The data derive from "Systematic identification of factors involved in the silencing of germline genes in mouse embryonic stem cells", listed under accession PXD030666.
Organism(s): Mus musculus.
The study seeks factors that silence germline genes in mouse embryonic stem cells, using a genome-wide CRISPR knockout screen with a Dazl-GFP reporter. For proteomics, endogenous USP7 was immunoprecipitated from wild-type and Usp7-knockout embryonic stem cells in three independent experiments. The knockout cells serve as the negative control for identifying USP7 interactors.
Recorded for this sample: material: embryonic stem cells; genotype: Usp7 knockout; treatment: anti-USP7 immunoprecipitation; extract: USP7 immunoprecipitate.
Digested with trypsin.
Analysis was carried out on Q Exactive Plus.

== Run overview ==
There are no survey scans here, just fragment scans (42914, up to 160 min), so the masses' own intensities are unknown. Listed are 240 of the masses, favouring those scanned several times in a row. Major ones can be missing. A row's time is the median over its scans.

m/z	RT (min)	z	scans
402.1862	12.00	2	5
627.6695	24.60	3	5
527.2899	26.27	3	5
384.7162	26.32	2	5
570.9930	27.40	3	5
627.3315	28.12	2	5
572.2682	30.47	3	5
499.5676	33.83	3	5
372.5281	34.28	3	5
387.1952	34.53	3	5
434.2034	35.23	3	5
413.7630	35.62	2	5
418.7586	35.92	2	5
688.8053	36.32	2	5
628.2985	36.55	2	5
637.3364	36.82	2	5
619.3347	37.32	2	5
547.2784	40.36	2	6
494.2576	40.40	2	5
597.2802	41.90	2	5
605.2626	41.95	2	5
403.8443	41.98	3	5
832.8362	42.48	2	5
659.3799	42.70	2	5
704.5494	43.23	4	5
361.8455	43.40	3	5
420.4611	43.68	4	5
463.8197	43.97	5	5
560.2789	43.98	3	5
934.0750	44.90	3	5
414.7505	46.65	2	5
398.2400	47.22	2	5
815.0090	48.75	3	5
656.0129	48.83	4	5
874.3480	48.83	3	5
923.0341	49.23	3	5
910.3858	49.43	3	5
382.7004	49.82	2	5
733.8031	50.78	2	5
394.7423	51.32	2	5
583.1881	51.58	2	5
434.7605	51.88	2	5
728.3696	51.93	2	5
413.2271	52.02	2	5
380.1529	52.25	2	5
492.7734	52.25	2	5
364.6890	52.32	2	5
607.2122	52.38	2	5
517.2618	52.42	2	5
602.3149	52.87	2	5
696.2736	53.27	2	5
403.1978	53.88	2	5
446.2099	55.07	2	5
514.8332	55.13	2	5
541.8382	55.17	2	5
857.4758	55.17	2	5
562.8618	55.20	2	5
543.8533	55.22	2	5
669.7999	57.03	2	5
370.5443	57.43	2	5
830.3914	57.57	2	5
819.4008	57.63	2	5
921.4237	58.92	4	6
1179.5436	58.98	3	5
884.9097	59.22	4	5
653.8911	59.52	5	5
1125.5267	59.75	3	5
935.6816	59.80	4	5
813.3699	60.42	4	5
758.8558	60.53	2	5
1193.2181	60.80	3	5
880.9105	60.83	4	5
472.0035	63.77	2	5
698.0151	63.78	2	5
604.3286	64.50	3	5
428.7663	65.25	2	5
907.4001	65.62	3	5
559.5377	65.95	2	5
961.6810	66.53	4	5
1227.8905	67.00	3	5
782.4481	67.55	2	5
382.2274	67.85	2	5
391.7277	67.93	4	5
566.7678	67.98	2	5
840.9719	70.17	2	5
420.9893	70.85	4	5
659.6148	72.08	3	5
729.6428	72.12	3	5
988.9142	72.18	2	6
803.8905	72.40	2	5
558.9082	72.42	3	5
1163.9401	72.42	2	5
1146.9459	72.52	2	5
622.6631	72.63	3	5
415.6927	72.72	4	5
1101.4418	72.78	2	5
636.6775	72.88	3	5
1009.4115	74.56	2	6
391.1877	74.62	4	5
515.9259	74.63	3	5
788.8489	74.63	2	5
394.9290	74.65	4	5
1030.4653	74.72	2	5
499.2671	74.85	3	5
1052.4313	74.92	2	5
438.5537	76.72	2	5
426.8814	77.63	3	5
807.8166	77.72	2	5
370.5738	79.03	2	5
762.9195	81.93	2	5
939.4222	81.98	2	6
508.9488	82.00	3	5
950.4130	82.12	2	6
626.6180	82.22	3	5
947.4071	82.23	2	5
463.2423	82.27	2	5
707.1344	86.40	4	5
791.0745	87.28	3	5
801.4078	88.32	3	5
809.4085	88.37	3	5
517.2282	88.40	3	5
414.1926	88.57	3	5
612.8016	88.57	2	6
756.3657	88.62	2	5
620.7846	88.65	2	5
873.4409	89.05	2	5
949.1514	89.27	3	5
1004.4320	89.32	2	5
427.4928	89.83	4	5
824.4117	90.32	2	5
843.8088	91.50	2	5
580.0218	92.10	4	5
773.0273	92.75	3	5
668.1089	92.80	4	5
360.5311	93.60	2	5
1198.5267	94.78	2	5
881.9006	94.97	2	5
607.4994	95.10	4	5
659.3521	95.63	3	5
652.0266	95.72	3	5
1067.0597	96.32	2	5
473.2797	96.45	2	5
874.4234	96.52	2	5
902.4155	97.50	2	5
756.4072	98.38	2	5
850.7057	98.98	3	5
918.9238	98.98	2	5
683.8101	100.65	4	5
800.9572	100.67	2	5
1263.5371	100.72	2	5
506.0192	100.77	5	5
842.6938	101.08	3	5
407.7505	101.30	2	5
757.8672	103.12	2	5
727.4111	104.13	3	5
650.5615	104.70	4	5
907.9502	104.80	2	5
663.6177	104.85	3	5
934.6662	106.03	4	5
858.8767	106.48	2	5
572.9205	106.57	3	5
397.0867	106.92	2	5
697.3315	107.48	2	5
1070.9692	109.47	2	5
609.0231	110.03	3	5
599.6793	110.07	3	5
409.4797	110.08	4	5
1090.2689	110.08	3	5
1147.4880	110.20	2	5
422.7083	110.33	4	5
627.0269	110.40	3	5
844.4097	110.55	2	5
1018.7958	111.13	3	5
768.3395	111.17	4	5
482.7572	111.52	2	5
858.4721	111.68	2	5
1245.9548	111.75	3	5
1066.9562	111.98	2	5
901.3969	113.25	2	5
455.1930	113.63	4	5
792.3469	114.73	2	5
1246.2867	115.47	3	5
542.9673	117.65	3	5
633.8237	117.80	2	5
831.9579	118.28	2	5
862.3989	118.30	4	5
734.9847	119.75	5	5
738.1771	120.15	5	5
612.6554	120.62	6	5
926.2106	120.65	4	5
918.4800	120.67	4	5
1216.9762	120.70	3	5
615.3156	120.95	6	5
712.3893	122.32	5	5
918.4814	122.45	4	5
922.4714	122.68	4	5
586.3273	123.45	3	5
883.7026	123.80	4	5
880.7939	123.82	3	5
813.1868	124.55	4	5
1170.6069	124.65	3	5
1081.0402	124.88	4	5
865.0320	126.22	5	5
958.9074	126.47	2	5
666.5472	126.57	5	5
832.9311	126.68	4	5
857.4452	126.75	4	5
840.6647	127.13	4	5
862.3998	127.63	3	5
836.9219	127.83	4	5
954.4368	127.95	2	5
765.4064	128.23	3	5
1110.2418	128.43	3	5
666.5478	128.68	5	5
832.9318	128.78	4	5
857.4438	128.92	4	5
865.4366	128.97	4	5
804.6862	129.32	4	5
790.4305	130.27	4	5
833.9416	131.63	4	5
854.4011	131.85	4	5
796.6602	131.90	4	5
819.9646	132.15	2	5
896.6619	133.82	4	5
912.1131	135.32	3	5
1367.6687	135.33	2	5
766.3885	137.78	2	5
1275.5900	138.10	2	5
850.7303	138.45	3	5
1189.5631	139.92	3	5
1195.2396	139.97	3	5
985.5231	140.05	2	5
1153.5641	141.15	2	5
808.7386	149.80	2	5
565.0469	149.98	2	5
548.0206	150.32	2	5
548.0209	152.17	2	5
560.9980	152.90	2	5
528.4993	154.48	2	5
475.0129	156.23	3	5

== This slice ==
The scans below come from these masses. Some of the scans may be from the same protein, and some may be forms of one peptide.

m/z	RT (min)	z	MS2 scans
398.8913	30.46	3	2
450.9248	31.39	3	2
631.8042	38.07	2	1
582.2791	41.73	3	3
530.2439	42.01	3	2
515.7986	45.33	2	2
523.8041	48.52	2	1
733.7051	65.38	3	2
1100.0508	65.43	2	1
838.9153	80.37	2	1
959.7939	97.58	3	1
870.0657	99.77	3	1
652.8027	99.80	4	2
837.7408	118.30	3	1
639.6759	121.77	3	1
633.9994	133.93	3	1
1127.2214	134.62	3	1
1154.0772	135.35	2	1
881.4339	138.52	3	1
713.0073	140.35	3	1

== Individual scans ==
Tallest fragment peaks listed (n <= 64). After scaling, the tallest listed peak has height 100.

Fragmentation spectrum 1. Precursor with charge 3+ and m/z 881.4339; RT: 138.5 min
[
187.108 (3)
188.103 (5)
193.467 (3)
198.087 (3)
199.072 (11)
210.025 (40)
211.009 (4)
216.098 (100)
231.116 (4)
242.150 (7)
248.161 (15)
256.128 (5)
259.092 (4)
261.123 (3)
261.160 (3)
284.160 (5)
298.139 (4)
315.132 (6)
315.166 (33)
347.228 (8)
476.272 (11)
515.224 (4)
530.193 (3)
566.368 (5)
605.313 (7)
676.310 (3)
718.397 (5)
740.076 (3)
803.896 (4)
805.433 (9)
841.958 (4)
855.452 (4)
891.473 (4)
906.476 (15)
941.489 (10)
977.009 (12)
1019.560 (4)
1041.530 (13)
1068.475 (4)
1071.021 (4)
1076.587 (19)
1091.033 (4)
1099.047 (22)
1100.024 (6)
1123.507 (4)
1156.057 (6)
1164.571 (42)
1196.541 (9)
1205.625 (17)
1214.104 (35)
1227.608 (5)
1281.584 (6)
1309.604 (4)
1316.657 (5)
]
Peaks accounted for: no assignments
Best match: not identified

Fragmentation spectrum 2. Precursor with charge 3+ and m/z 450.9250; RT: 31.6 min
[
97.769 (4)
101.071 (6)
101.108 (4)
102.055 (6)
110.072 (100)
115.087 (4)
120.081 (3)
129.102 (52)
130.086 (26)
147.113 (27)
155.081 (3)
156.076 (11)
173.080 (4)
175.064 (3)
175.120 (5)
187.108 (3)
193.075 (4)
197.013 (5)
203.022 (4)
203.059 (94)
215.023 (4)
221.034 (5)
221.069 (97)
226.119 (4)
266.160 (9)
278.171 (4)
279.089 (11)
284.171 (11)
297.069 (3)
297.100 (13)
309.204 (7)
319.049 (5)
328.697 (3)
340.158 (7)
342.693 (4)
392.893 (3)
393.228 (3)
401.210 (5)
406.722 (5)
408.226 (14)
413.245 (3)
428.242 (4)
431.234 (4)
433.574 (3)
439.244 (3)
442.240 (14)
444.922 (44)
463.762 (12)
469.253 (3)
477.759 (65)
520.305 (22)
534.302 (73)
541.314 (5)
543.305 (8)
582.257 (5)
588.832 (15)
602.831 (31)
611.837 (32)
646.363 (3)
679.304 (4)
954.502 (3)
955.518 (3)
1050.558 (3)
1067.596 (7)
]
Peaks accounted for: 147.113 = y1 +K, 284.171 = y2 +H, 278.171 = b4^2+, 342.693 = b5^2+ +E, 406.722 = b6^2+ +Q, 442.240 = b7^2+ +A, 954.502 = b8 +A, 477.759 = b8^2+, 1067.596 = b9 +L, 534.302 = b9^2+, 602.831 = b10^2+ +H, 129.102 = y1-H2O, 130.086 = y1-NH3, 266.160 = y2-H2O, 588.832 = y10-H2O^2+, 444.922 = prec-H2O^3+, 101.071 = imm(Q), 101.108 = imm(K), 102.055 = imm(E), 110.072 = imm(H)
Best match: RRLEEQAALHK (confidence 0.99)
From: Plectin (Plec, Q9QXS1)

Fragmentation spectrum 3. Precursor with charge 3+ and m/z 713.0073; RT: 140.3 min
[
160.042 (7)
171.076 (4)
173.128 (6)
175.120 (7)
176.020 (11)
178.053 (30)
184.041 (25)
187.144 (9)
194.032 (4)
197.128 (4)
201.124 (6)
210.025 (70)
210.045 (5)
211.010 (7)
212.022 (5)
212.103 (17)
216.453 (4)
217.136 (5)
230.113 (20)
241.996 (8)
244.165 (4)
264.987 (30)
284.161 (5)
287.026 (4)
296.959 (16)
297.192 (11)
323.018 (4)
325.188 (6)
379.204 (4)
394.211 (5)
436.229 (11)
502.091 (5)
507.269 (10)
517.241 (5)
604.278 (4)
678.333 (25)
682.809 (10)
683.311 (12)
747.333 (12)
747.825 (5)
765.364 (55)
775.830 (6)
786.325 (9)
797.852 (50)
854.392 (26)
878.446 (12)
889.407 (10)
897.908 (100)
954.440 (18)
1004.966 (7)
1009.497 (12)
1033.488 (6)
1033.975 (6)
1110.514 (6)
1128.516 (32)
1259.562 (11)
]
Peaks accounted for: 175.120 = y1 +R, 379.204 = y3 +GF, 436.229 = y4 +G, 507.269 = y5 +A, 678.333 = y7 +GN, 765.364 = y8 +S, 878.446 = y9 +L, 1009.497 = y10 +M, 682.809 = y13^2+ +FAD(+21.98), 747.333 = y14^2+ +E, 797.852 = y15^2+ +T, 854.392 = y16^2+ +I, 897.908 = y17^2+ +S, 954.440 = y18^2+ +L, 1004.966 = y19^2+ +T, 1033.488 = y20^2+ +G, 230.113 = b3 +AGT, 1128.516 = b11, 1259.562 = b12 +M, 604.278 = y6-NH3, 889.407 = y17-NH3^2+, 212.103 = b3-H2O, 325.188 = b4-H2O, 1110.514 = b11-H2O, 173.128 = internal LS-CO, 201.124 = internal LS, 683.311 = y13^2+ 13C
Best match: AGTLSITEFADMLSGNAGGFR + a sodium ion in place of a proton (+21.982 Da) (site open) (confidence 0.90)
From: Plectin (Plec, Q9QXS1)

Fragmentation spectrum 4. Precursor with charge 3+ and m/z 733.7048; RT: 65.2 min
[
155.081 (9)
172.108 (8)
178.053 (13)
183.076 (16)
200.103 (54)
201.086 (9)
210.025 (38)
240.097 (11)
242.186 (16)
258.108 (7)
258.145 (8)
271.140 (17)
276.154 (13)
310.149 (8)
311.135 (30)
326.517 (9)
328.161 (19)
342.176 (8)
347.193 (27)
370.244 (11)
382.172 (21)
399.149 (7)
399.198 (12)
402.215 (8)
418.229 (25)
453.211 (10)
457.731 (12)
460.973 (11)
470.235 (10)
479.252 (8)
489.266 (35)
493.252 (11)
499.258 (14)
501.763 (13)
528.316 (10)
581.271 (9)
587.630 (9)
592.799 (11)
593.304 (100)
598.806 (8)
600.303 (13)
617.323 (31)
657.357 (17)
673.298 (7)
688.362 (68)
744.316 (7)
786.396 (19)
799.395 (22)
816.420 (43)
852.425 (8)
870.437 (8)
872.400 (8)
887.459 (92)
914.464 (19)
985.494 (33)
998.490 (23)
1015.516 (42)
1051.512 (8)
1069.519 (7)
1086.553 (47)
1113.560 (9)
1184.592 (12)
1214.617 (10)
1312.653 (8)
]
Peaks accounted for: 276.154 = y2 +EK, 347.193 = y3 +A, 418.229 = y4 +A, 489.266 = y5 +A, 617.323 = y6 +Q, 688.362 = y7 +A, 816.420 = y8 +Q, 887.459 = y9 +A, 1015.516 = y10 +Q, 1086.553 = y11 +A, 1214.617 = y12 +Q, 242.186 = b2 +LK, 370.244 = b3 +Q, 528.316 = b5 +SA, 657.357 = b6 +E, 786.396 = b7 +E, 914.464 = b8 +Q, 457.731 = b8^2+, 985.494 = b9 +A, 493.252 = b9^2+, 1113.560 = b10 +Q, 1184.592 = b11 +A, 592.799 = b11^2+, 1312.653 = b12 +Q, 258.145 = y2-H2O, 600.303 = y6-NH3, 799.395 = y8-NH3, 870.437 = y9-NH3, 998.490 = y10-NH3, 499.258 = y10-H2O^2+, 1069.519 = y11-NH3, 598.806 = y12-H2O^2+, 172.108 = internal QA-CO, 183.076 = internal AE-H2O, 200.103 = internal QA, 201.086 = internal AE, 240.097 = internal EQ-H2O, 258.108 = internal EQ, 271.140 = internal AQA, 328.161 = internal QAQ, 342.176 = internal AQAA, 399.198 = internal QAQA
Best match: LKQSAEEQAQAQAQAQAAAEK (confidence 0.99)
From: Plectin (Plec, Q9QXS1)

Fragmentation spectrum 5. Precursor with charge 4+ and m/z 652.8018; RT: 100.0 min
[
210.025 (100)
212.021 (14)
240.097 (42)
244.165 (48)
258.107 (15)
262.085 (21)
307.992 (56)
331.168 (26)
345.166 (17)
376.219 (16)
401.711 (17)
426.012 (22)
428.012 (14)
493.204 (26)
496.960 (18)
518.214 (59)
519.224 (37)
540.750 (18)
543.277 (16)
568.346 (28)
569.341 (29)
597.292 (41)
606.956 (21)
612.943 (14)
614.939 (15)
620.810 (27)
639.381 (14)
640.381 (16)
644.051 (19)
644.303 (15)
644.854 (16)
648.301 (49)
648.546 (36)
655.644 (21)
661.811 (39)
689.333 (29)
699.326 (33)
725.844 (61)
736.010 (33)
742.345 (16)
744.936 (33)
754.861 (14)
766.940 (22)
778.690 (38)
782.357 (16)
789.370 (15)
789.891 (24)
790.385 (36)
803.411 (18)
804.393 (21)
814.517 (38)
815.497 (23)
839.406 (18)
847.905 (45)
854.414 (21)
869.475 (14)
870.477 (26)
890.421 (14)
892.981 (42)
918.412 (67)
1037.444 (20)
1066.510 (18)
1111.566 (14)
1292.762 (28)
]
Peaks accounted for: 540.750 = y9^2+, 597.292 = y10^2+ +L, 661.811 = y11^2+ +E, 725.844 = y12^2+ +Q, 789.891 = y13^2+ +K, 854.414 = y14^2+ +E, 655.644 = y16^3+ +EQ, 699.326 = y17^3+ +M, 240.097 = b2-NH3, 648.301 = prec-H2O^4+, 648.546 = prec-NH3^4+
Best match: QQQQMEQEKQELMASMEEARR (confidence 0.90)
From: Plectin (Plec, Q9QXS1)

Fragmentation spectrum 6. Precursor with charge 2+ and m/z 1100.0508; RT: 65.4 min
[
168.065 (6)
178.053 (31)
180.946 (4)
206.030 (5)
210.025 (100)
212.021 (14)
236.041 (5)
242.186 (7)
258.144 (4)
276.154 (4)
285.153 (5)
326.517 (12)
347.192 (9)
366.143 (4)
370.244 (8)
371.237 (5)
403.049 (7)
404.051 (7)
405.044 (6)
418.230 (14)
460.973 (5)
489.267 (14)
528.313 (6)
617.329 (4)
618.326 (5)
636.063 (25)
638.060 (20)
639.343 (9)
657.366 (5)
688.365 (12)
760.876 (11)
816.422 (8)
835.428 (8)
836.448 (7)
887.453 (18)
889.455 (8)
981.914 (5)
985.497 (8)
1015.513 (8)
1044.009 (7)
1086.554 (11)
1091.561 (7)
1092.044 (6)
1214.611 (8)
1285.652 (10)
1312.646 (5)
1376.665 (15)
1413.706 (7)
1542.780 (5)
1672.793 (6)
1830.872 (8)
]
Same neutral mass as scan 4, at another charge and at about the same time. Recurring here: that scan's y5, y6, y7, y8, y9, y10, y11 and y12.
Peaks accounted for: 276.154 = y2 +EK, 347.192 = y3 +A, 418.230 = y4 +A, 489.267 = y5 +A, 617.329 = y6 +Q, 688.365 = y7 +A, 816.422 = y8 +Q, 887.453 = y9 +A, 1015.513 = y10 +Q, 1086.554 = y11 +A, 1214.611 = y12 +Q, 1285.652 = y13 +A, 1413.706 = y14 +Q, 242.186 = b2 +LK, 370.244 = b3 +Q, 528.313 = b5 +SA, 657.366 = b6 +E, 985.497 = b9 +EQA, 1312.646 = b12 +QAQ, 258.144 = y2-H2O, 639.343 = b6-H2O
Best match: LKQSAEEQAQAQAQAQAAAEK (confidence 0.99)
From: Plectin (Plec, Q9QXS1)

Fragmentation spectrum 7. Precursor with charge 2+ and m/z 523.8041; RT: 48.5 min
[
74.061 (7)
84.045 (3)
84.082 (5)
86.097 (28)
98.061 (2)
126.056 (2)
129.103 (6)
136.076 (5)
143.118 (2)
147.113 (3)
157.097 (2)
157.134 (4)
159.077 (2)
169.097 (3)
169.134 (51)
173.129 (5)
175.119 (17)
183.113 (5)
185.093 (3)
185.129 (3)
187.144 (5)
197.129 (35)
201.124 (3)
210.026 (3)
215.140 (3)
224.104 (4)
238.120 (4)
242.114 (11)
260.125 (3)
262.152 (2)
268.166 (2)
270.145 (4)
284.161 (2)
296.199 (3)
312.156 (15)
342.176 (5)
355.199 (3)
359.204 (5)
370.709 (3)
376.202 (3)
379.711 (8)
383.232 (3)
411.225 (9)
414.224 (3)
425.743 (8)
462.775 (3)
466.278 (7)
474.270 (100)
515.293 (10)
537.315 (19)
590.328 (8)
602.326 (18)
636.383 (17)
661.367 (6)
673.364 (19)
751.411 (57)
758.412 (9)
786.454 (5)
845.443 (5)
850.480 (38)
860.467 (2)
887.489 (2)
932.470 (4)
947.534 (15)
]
Peaks accounted for: 175.119 = y1 +R, 466.278 = y3 +YK, 537.315 = y4 +A, 636.383 = y5 +V, 751.411 = y6 +D, 850.480 = y7 +V, 425.743 = y7^2+, 947.534 = y8 +P, 474.270 = y8^2+, 197.129 = b2 +VP, 296.199 = b3 +V, 411.225 = b4 +D, 169.134 = a2, 383.232 = a4, 515.293 = prec-NH3^2+, 312.156 = internal PVD, 84.082 = imm(K-NH3), 136.076 = imm(Y)
Best match: VPVDVAYKR (confidence 0.99)
From: Plectin (Plec, Q9QXS1)

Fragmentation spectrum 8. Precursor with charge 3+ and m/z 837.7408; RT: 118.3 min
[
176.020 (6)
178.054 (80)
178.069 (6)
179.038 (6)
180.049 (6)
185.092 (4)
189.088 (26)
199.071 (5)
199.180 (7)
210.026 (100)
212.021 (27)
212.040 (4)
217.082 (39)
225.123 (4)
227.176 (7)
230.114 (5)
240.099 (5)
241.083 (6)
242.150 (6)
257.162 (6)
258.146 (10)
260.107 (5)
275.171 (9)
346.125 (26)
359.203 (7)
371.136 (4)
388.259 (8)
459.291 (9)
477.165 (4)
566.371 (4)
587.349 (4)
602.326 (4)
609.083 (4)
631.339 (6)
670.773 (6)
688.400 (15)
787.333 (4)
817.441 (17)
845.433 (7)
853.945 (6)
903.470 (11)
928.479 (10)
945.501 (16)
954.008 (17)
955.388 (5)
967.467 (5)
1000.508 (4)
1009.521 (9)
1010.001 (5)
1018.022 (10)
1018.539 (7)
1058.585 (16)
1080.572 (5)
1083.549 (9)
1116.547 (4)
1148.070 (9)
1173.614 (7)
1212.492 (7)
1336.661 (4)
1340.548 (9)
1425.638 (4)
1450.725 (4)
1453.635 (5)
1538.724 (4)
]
Peaks accounted for: 275.171 = y2 +QK, 388.259 = y3 +L, 459.291 = y4 +A, 587.349 = y5 +Q, 688.400 = y6 +T, 817.441 = y7 +E, 945.501 = y8 +Q, 1058.585 = y9 +L, 1450.725 = y12 +E(+21.98)QI, 853.945 = y14^2+ +QQ, 903.470 = y15^2+ +V, 954.008 = y16^2+ +T, 1018.022 = y17^2+ +Q, 1083.549 = y18^2+ +M, 1148.070 = y19^2+ +E, 217.082 = b2 +SE, 346.125 = b3 +E, 477.165 = b4 +M, 1212.492 = b10, 1340.548 = b11 +Q, 1453.635 = b12 +I, 257.162 = y2-H2O, 258.146 = y2-NH3, 928.479 = y8-NH3, 845.433 = y14-NH3^2+, 1009.521 = y17-NH3^2+, 199.071 = b2-H2O, 787.333 = b7-H2O, 189.088 = a2, 1425.638 = a12, 199.180 = internal IL-CO, 227.176 = internal IL, 230.114 = internal QT, 242.150 = internal QI, 260.107 = internal MQ
Best match: SEEMQTVQQEQILQETQALQK, carrying a sodium ion in place of a proton (+21.982 Da) at an undetermined site (confidence 0.90)
From: Plectin (Plec, Q9QXS1)

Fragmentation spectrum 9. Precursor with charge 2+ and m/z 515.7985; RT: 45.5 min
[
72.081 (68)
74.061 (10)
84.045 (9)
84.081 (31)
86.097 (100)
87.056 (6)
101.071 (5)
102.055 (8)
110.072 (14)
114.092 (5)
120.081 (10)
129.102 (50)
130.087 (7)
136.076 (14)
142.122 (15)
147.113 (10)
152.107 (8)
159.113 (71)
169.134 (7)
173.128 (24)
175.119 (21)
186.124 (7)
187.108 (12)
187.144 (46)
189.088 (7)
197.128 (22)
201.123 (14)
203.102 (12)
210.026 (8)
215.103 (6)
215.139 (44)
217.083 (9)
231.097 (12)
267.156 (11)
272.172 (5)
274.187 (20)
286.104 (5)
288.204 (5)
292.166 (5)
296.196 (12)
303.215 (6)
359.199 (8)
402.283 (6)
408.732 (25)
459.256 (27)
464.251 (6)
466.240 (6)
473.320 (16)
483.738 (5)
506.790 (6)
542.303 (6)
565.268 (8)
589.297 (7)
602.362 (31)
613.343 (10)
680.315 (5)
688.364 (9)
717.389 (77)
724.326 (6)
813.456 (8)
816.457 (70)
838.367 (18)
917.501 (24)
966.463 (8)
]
Peaks accounted for: 147.113 = y1 +K, 303.215 = y2 +R, 402.283 = y3 +V, 473.320 = y4 +A, 602.362 = y5 +E, 717.389 = y6 +D, 359.199 = y6^2+, 816.457 = y7 +V, 408.732 = y7^2+, 917.501 = y8 +T, 459.256 = y8^2+, 215.139 = b2 +LT, 129.102 = y1-H2O, 130.087 = y1-NH3, 197.128 = b2-H2O, 296.196 = b3-H2O, 187.144 = a2, 506.790 = prec-H2O^2+, 173.128 = internal TV-CO, 187.108 = internal VD-CO, 201.123 = internal TV, 215.103 = internal VD, 72.081 = imm(V), 74.061 = imm(T), 84.045 = imm(E-H2O), 84.081 = imm(K-NH3), 86.097 = imm(L/I), 102.055 = imm(E)
Best match: LTVDEAVRK (confidence 0.99)
From: Plectin (Plec, Q9QXS1)

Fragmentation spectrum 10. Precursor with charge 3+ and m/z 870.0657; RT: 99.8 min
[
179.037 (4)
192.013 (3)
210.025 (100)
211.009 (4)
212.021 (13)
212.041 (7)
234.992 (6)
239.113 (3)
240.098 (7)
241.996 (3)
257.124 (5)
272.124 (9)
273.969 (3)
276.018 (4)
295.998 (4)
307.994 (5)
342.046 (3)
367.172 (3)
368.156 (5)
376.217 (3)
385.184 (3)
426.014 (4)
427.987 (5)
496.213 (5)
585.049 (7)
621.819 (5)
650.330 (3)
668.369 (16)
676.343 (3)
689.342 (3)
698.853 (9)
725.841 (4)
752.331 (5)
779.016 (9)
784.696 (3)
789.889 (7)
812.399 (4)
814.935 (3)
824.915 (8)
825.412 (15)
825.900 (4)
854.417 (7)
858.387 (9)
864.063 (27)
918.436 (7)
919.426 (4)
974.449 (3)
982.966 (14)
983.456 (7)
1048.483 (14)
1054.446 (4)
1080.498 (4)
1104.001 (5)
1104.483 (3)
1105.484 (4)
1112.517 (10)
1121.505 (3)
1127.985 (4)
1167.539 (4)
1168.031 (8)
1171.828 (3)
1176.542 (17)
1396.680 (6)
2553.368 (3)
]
Same neutral mass as scan 5, in a different charge state and at about the same time. Recurring here: that scan's y12^2+, y13^2+ and y14^2+.
Peaks accounted for: 1080.498 = y9, 725.841 = y12^2+ +QEL, 789.889 = y13^2+ +K, 854.417 = y14^2+ +E, 918.436 = y15^2+ +Q, 982.966 = y16^2+ +E, 1048.483 = y17^2+ +M, 1112.517 = y18^2+ +Q, 1176.542 = y19^2+ +Q, 784.696 = y19^3+, 257.124 = b2 +QQ, 385.184 = b3 +Q, 974.449 = y16-NH3^2+, 1104.001 = y18-NH3^2+, 1167.539 = y19-H2O^2+, 1168.031 = y19-NH3^2+, 239.113 = b2-H2O, 240.098 = b2-NH3, 367.172 = b3-H2O, 368.156 = b3-NH3, 496.213 = b4-NH3, 864.063 = prec-H2O^3+
Best match: QQQQMEQEKQELMASMEEARR (confidence 0.90)
From: Plectin (Plec, Q9QXS1)

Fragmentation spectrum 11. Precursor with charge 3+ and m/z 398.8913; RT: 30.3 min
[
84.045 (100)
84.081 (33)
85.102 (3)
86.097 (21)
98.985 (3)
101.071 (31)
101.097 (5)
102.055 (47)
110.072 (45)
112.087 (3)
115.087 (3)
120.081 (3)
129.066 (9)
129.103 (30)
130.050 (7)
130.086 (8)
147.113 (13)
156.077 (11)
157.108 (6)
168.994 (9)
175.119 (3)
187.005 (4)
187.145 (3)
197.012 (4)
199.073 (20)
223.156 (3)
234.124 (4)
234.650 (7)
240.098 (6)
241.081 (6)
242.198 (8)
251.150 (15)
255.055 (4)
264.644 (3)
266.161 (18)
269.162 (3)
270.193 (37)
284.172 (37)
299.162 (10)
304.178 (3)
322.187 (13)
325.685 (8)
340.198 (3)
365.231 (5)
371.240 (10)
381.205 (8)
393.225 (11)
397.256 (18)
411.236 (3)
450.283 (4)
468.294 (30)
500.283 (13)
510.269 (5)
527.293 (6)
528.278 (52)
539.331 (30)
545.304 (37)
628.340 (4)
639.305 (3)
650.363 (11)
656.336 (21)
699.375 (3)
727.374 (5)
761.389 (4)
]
Against scan 2, this peptide measures about 156.10 Da lighter. Recurring here: scan 2's y1 and y2. Shifted by that mass, divided by the ion's charge: that scan's b5^2+ to 264.644 (b4^2+ here).
Peaks accounted for: 147.113 = y1 +K, 284.172 = y2 +H, 397.256 = y3 +L, 468.294 = y4 +A, 234.650 = y4^2+, 539.331 = y5 +A, 270.193 = b2 +RL, 528.278 = b4 +EE, 264.644 = b4^2+, 656.336 = b5 +Q, 727.374 = b6 +A, 129.103 = y1-H2O, 130.086 = y1-NH3, 266.161 = y2-H2O, 450.283 = y4-H2O, 650.363 = y6-NH3, 325.685 = y6-NH3^2+, 510.269 = b4-H2O, 639.305 = b5-NH3, 242.198 = a2, 371.240 = a3, 500.283 = a4, 628.340 = a5, 699.375 = a6, 223.156 = internal LH-CO, 251.150 = internal LH, 322.187 = internal ALH, 393.225 = internal AALH, 84.045 = imm(E-H2O), 84.081 = imm(K-NH3), 86.097 = imm(L/I), 101.071 = imm(Q), 102.055 = imm(E), 110.072 = imm(H), 112.087 = imm(R-NH3)
Best match: RLEEQAALHK (confidence 0.99)
From: Plectin (Plec, Q9QXS1)

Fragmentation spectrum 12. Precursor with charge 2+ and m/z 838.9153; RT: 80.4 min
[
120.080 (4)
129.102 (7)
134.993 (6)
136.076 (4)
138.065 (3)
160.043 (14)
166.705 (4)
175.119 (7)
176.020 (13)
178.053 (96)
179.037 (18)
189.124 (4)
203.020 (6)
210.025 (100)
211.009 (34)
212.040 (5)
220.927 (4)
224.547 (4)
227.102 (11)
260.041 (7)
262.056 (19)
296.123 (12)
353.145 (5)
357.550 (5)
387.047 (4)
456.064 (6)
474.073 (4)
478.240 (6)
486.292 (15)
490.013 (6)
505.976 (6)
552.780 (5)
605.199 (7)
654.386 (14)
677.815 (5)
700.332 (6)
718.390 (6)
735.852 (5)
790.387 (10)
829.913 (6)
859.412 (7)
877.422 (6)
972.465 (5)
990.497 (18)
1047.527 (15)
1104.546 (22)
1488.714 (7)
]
Peaks accounted for: 189.124 = y2 +VA, 478.240 = b4, 790.387 = b8, 877.422 = b9 +S, 990.497 = b10 +L, 1047.527 = b11 +G, 1104.546 = b12 +G, 552.780 = b12^2+, 1488.714 = b16, 859.412 = b9-H2O, 700.332 = b15-H2O^2+, 735.852 = b16-H2O^2+, 829.913 = prec-H2O^2+, 136.076 = imm(Y)
Best match: RYASGPSASLGGPESAVA (confidence 0.90)
From: Plectin (Plec, Q9QXS1)

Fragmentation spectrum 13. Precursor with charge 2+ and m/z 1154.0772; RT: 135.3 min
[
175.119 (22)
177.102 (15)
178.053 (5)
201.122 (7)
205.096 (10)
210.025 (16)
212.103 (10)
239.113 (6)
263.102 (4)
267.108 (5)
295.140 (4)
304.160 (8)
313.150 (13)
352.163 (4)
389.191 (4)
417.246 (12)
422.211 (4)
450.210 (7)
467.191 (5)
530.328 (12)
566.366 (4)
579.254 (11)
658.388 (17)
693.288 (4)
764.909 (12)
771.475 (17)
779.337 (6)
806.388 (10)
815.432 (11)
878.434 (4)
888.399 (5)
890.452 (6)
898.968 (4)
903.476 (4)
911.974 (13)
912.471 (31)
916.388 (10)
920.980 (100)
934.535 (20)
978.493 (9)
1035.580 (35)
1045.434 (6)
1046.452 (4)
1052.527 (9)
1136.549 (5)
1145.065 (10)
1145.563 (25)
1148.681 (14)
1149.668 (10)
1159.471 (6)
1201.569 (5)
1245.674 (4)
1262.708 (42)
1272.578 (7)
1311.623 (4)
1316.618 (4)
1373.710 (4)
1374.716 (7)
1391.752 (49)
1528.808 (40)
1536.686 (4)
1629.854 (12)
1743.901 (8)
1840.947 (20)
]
Peaks accounted for: 175.119 = y1 +R, 304.160 = y2 +E, 417.246 = y3 +L, 530.328 = y4 +L, 658.388 = y5 +Q, 771.475 = y6 +L, 934.535 = y7 +Y, 1035.580 = y8 +T, 1262.708 = y10 +NL, 1391.752 = y11 +E, 1528.808 = y12 +H, 764.909 = y12^2+, 1629.854 = y13 +T, 815.432 = y13^2+, 1743.901 = y14 +N, 1840.947 = y15 +P, 920.980 = y15^2+, 978.493 = y16^2+ +D, 205.096 = b2 +GF, 352.163 = b3 +F, 467.191 = b4 +D, 779.337 = b7 +PNT, 916.388 = b8 +H, 1045.434 = b9 +E, 1159.471 = b10 +N, 1536.686 = b13 +LTY, 1245.674 = y10-NH3, 1374.716 = y11-NH3, 911.974 = y15-H2O^2+, 912.471 = y15-NH3^2+, 177.102 = a2, 888.399 = a8, 1145.065 = prec-H2O^2+, 1145.563 = prec-NH3^2+, 212.103 = internal PN, 239.113 = internal TH, 263.102 = internal FD, 267.108 = internal HE, 295.140 = internal PNT-H2O, 313.150 = internal PNT, 450.210 = internal PNTH, 579.254 = internal PNTHE
Best match: GFFDPNTHENLTYLQLLER (confidence 0.99)
From: Plectin (Plec, Q9QXS1) (or a close relative)

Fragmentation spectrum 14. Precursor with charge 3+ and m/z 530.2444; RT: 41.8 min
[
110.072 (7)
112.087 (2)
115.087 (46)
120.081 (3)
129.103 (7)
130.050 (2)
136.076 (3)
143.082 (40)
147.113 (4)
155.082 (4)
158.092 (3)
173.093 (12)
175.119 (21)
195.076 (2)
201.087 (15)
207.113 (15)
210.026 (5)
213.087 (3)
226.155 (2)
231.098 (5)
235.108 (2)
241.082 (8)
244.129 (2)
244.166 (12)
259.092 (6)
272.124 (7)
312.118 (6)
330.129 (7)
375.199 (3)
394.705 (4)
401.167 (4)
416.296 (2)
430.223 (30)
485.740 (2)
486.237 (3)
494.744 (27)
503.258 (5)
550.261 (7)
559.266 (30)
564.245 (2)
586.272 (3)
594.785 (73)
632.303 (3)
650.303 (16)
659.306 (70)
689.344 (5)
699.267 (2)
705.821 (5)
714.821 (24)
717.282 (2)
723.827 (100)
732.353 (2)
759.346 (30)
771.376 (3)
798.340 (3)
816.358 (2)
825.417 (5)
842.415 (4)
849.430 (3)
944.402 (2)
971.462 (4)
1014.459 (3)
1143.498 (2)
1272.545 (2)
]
Peaks accounted for: 175.119 = y1 +R, 375.199 = y3 +AE, 503.258 = y4 +Q, 632.303 = y5 +E, 394.705 = y6^2+ +R, 430.223 = y7^2+ +A, 494.744 = y8^2+ +E, 559.266 = y9^2+ +E, 594.785 = y10^2+ +A, 659.306 = y11^2+ +E, 723.827 = y12^2+ +E, 759.346 = y13^2+ +A, 143.082 = b2 +AA, 272.124 = b3 +E, 401.167 = b4 +E, 158.092 = y1-NH3, 771.376 = y6-NH3, 842.415 = y7-NH3, 971.462 = y8-NH3, 485.740 = y8-H2O^2+, 550.261 = y9-H2O^2+, 586.272 = y10-NH3^2+, 650.303 = y11-H2O^2+, 714.821 = y12-H2O^2+, 115.087 = a2, 244.129 = a3, 173.093 = internal AE-CO, 201.087 = internal AE, 231.098 = internal EE-CO, 241.082 = internal EE-H2O, 259.092 = internal EE, 312.118 = internal AEE-H2O, 330.129 = internal AEE, 112.087 = imm(R-NH3)
Best match: AAEEAEEAREQAER (confidence 0.99)
From: Plectin (Plec, Q9QXS1)

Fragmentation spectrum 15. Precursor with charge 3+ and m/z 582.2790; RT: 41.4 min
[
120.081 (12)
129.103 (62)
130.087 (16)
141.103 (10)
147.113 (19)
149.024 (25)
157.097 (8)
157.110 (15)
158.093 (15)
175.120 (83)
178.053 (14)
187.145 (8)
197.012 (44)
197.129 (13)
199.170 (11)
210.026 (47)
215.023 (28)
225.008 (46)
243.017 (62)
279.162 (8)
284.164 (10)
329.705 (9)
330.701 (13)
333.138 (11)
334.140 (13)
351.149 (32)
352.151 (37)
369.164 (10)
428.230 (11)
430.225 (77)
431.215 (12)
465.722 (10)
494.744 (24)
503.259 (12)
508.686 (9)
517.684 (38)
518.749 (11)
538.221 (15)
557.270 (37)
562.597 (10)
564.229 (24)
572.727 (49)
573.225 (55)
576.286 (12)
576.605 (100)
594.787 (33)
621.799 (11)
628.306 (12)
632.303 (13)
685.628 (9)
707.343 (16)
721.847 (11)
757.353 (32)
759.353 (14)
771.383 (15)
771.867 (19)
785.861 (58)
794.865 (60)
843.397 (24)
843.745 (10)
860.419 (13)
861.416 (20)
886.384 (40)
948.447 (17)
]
Compared with scan 14, this peptide measures about 156.10 Da heavier. Recurring here: that scan's y1, y4, y5, y7^2+, y8^2+, y10^2+ and y13^2+. Shifted by that mass: scan 14's b3 to 428.230 (b4 here), b4 to 557.270 (b5 here).
Peaks accounted for: 175.120 = y1 +R, 503.259 = y4 +QAE, 632.303 = y5 +E, 430.225 = y7^2+ +AR, 494.744 = y8^2+ +E, 594.787 = y10^2+ +AE, 759.353 = y13^2+ +AEE, 794.865 = y14^2+ +A, 428.230 = b4, 557.270 = b5 +E, 628.306 = b6 +A, 757.353 = b7 +E, 886.384 = b8 +E, 621.799 = b11^2+ +ARE, 785.861 = b14^2+ +QAE, 157.110 = y1-H2O, 158.093 = y1-NH3, 771.383 = y6-NH3, 576.286 = prec-H2O^3+, 576.605 = prec-NH3^3+
Best match: RAAEEAEEAREQAER (confidence 0.99)
From: Plectin (Plec, Q9QXS1)

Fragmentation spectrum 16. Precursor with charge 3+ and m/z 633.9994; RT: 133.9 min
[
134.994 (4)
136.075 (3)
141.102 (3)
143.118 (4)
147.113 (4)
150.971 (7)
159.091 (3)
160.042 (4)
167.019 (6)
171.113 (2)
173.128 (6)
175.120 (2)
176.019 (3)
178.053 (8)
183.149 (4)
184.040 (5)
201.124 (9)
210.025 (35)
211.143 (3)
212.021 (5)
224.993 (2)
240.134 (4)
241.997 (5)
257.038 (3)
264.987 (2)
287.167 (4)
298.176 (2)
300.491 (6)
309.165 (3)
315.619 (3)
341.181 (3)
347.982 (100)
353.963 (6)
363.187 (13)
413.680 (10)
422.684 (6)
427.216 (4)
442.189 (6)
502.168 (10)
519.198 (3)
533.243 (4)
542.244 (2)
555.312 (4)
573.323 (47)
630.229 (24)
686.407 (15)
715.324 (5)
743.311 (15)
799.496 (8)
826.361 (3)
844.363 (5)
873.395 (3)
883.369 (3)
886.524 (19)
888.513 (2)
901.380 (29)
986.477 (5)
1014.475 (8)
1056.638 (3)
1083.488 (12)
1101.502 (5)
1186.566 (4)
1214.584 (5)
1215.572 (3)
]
Peaks accounted for: 147.113 = y1 +K, 363.187 = y3 +SE, 573.323 = y5 +PL, 287.167 = y5^2+, 686.407 = y6 +L, 799.496 = y7 +L, 886.524 = y8 +S, 1056.638 = y10 +GL, 502.168 = b4, 630.229 = b5 +Q, 315.619 = b5^2+, 743.311 = b6 +L, 844.363 = b7 +T, 422.684 = b7^2+, 901.380 = b8 +G, 1014.475 = b9 +L, 1101.502 = b10 +S, 1214.584 = b11 +L, 555.312 = y5-H2O, 413.680 = b7-H2O^2+, 883.369 = b8-H2O, 442.189 = b8-H2O^2+, 1083.488 = b10-H2O, 542.244 = b10-H2O^2+, 986.477 = a9, 143.118 = internal GL-CO, 171.113 = internal GL, 173.128 = internal LS-CO, 183.149 = internal LP-CO, 201.124 = internal LS, 211.143 = internal LP, 298.176 = internal PLS, 427.216 = internal PLSE
Best match: C(+39.99)RSDQLTGLSLLPLSEK (confidence 0.70)
From: Plectin (Plec, Q9QXS1), if the peptide is right

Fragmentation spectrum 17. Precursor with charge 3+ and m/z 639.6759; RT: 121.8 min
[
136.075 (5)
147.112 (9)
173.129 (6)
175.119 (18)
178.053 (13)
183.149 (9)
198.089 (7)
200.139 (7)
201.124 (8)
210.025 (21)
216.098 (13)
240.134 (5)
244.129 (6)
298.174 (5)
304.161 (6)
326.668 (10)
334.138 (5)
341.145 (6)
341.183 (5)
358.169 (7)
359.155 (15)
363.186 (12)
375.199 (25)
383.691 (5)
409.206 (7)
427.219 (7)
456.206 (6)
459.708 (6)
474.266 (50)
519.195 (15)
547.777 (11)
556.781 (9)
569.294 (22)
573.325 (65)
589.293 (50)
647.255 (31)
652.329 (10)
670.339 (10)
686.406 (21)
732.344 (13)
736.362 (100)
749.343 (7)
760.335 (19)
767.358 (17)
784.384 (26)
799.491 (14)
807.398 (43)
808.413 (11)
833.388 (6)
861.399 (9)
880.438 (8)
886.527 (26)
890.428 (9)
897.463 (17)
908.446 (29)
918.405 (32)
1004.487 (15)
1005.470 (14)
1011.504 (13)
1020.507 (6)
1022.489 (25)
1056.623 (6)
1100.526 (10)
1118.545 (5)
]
Peaks accounted for: 147.112 = y1 +K, 363.186 = y3 +SE, 573.325 = y5 +PL, 686.406 = y6 +L, 799.491 = y7 +L, 886.527 = y8 +S, 1056.623 = y10 +GL, 519.195 = b4, 647.255 = b5 +Q, 760.335 = b6 +L, 861.399 = b7 +T, 918.405 = b8 +G, 459.708 = b8^2+, 1100.526 = b10-H2O, 732.344 = a6, 833.388 = a7, 298.174 = internal PLS, 427.219 = internal PLSE
Best match: C(+57.02)RSDQLTGLSLLPLSEK (confidence 0.99)
From: Plectin (Plec, Q9QXS1)
Further peaks fit a co-eluting peptide: KDDPLTNLNTAFDVAER (3+, m/z 640.32): 175.119 = y1, 244.129 = b2, 304.161 = y2, 359.155 = b3, 375.199 = y3, 456.206 = b4, 474.266 = y4, 569.294 = b5, 589.293 = y5, 670.339 = b6, 736.362 = y6, 784.384 = b7, 807.398 = y7, 897.463 = b8, 908.446 = y8, 1011.504 = b9, 1022.489 = y9

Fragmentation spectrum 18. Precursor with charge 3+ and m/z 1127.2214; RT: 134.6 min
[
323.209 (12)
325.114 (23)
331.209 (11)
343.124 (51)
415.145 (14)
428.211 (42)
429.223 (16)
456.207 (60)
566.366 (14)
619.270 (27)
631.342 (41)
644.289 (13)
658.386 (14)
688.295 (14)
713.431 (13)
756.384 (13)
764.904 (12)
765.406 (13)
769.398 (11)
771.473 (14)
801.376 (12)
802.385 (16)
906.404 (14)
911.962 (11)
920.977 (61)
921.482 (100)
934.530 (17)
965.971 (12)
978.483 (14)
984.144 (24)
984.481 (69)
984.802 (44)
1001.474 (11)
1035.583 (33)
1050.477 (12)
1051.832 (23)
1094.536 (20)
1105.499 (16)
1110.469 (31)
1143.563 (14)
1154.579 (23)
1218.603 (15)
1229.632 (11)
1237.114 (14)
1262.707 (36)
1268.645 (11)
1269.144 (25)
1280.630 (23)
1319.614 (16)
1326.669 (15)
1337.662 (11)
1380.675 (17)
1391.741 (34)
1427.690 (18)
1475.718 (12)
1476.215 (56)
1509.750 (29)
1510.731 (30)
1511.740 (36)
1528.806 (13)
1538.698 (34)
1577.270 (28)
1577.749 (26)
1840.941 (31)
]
Peaks accounted for: 658.386 = y5, 771.473 = y6 +L, 934.530 = y7 +Y, 1035.583 = y8 +T, 1262.707 = y10 +NL, 1391.741 = y11 +E, 1528.806 = y12 +H, 764.904 = y12^2+, 1840.941 = y15 +PNT, 920.977 = y15^2+, 978.483 = y16^2+ +D, 1268.645 = y21^2+, 1475.718 = y25^2+, 1538.698 = b14, 756.384 = y12-NH3^2+, 911.962 = y15-H2O^2+, 1050.477 = b19-NH3^2+, 415.145 = internal DPSD, 644.289 = internal PSDDTK, 765.406 = y12^2+ 13C, 921.482 = y15^2+ 13C, 1269.144 = y21^2+ 13C, 1476.215 = y25^2+ 13C
Best match: ILSDPSDDTKGFFDPNTHENLTYLQLLER selected as M+1 (confidence 0.80) / ILSDPSDDTKGFFDPN(+0.98)THENLTYLQLLER (confidence 0.05)
The 1 Da shift has two readings: isotope or deamidation.
From: Plectin (Plec, Q9QXS1) (or a close relative)

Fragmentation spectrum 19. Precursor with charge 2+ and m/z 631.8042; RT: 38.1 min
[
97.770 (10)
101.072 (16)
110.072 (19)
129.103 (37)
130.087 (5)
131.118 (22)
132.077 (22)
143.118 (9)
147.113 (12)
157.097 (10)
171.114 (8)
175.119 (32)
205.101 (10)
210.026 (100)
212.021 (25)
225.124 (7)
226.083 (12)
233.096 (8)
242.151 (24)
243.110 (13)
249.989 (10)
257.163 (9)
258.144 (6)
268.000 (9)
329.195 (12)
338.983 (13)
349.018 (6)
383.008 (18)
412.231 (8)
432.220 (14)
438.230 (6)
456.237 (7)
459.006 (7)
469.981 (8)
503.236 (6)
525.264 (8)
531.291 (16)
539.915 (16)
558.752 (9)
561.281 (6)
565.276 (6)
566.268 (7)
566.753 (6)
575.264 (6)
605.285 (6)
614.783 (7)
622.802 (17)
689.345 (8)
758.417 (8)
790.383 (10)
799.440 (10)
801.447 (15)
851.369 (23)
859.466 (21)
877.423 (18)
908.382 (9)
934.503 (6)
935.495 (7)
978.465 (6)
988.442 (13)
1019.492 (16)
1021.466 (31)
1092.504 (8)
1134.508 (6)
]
Peaks accounted for: 147.113 = y1 +K, 412.231 = y3 +HQ, 908.382 = y7, 1021.466 = y8 +L, 575.264 = y9^2+ +Q, 242.151 = b2 +LQ, 851.369 = b7, 988.442 = b8 +H, 558.752 = b9^2+ +Q, 129.103 = y1-H2O, 130.087 = y1-NH3, 257.163 = y2-H2O, 258.144 = y2-NH3, 566.268 = y9-H2O^2+, 566.753 = y9-NH3^2+, 225.124 = b2-NH3, 622.802 = prec-H2O^2+, 101.072 = imm(Q), 110.072 = imm(H)
Best match: LQLEETDHQK + a sodium ion in place of a proton (+21.982 Da) (site open) (confidence 0.90)
From: Plectin (Plec, Q9QXS1)

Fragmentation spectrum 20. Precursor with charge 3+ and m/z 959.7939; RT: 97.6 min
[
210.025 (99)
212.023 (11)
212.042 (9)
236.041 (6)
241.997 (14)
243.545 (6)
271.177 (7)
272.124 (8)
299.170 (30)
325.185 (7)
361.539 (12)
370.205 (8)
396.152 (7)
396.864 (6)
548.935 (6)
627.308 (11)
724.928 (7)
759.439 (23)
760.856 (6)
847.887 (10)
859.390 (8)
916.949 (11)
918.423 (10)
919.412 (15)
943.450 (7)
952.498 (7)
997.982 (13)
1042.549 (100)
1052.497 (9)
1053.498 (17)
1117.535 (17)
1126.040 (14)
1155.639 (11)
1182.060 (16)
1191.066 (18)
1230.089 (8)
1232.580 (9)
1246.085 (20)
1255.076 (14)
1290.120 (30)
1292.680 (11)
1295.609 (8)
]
Peaks accounted for: 759.439 = y6, 1042.549 = y9 +PAD, 1155.639 = y10 +L, 1292.680 = y11 +H, 997.982 = y17^2+, 1126.040 = y19^2+ +QQ, 1290.120 = y22^2+ +AQE, 299.170 = b3 +ANI, 370.205 = b4 +A, 627.308 = b6 +QE, 918.423 = b16^2+, 1053.498 = y18-NH3^2+, 1117.535 = y19-NH3^2+, 1182.060 = y20-NH3^2+, 1246.085 = y21-NH3^2+, 271.177 = a3, 396.152 = internal HEE
Best match: ANIAQEQQYGSHEEHLPADLETLQR (confidence 0.90)
From: Gap junction gamma-1 protein (Gjc1, P28229)

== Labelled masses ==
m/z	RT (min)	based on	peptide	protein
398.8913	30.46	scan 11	RLEEQAALHK	Plec
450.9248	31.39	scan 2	RRLEEQAALHK	Plec
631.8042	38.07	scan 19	LQLEETDHQK, carrying a sodium ion in place of a proton (+21.982 Da) at an undetermined site	Plec
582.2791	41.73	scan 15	RAAEEAEEAREQAER	Plec
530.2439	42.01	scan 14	AAEEAEEAREQAER	Plec
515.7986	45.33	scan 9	LTVDEAVRK	Plec
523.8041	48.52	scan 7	VPVDVAYKR	Plec
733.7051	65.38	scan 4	LKQSAEEQAQAQAQAQAAAEK	Plec
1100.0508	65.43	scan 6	LKQSAEEQAQAQAQAQAAAEK	Plec
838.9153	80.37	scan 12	RYASGPSASLGGPESAVA	Plec
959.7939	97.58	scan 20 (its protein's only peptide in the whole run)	ANIAQEQQYGSHEEHLPADLETLQR	Gjc1 (rests on one peptide)
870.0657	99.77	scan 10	QQQQMEQEKQELMASMEEARR	Plec
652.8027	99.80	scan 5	QQQQMEQEKQELMASMEEARR	Plec
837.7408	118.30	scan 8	SEEMQTVQQEQILQETQALQK with a sodium ion in place of a proton (+21.982 Da) (unlocalised)	Plec
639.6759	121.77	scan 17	C(+57.02)RSDQLTGLSLLPLSEK	Plec
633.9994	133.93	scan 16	C(+39.99)RSDQLTGLSLLPLSEK (uncertain)	Plec, if the peptide is right
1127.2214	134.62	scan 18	ILSDPSDDTKGFFDPNTHENLTYLQLLER selected as M+1 (uncertain)	Plec (or a close relative)
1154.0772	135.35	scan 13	GFFDPNTHENLTYLQLLER	Plec (or a close relative)
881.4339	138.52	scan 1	unknown	-
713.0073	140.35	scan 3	AGTLSITEFADMLSGNAGGFR, carrying a sodium ion in place of a proton (+21.982 Da) at an undetermined site	Plec

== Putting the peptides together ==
- Scans 2, 3, 4, 5, 6, 7, 8, 9, 10, 11, 12, 13, 14, 15, 17, 18 and 19: 15 peptides of Plectin (Plec, Q9QXS1). These scans cover residues 2023-2033, 2233-2247, 2262-2282, 2338-2347, 2618-2638, 2682-2702, 2968-2976, 2986-3014, 3343-3359, 3886-3894, 4368-4388 and 4674-4691 of its 4691 residues. 2 of the peptides could also come from a close relative. Scan 16 may belong here too.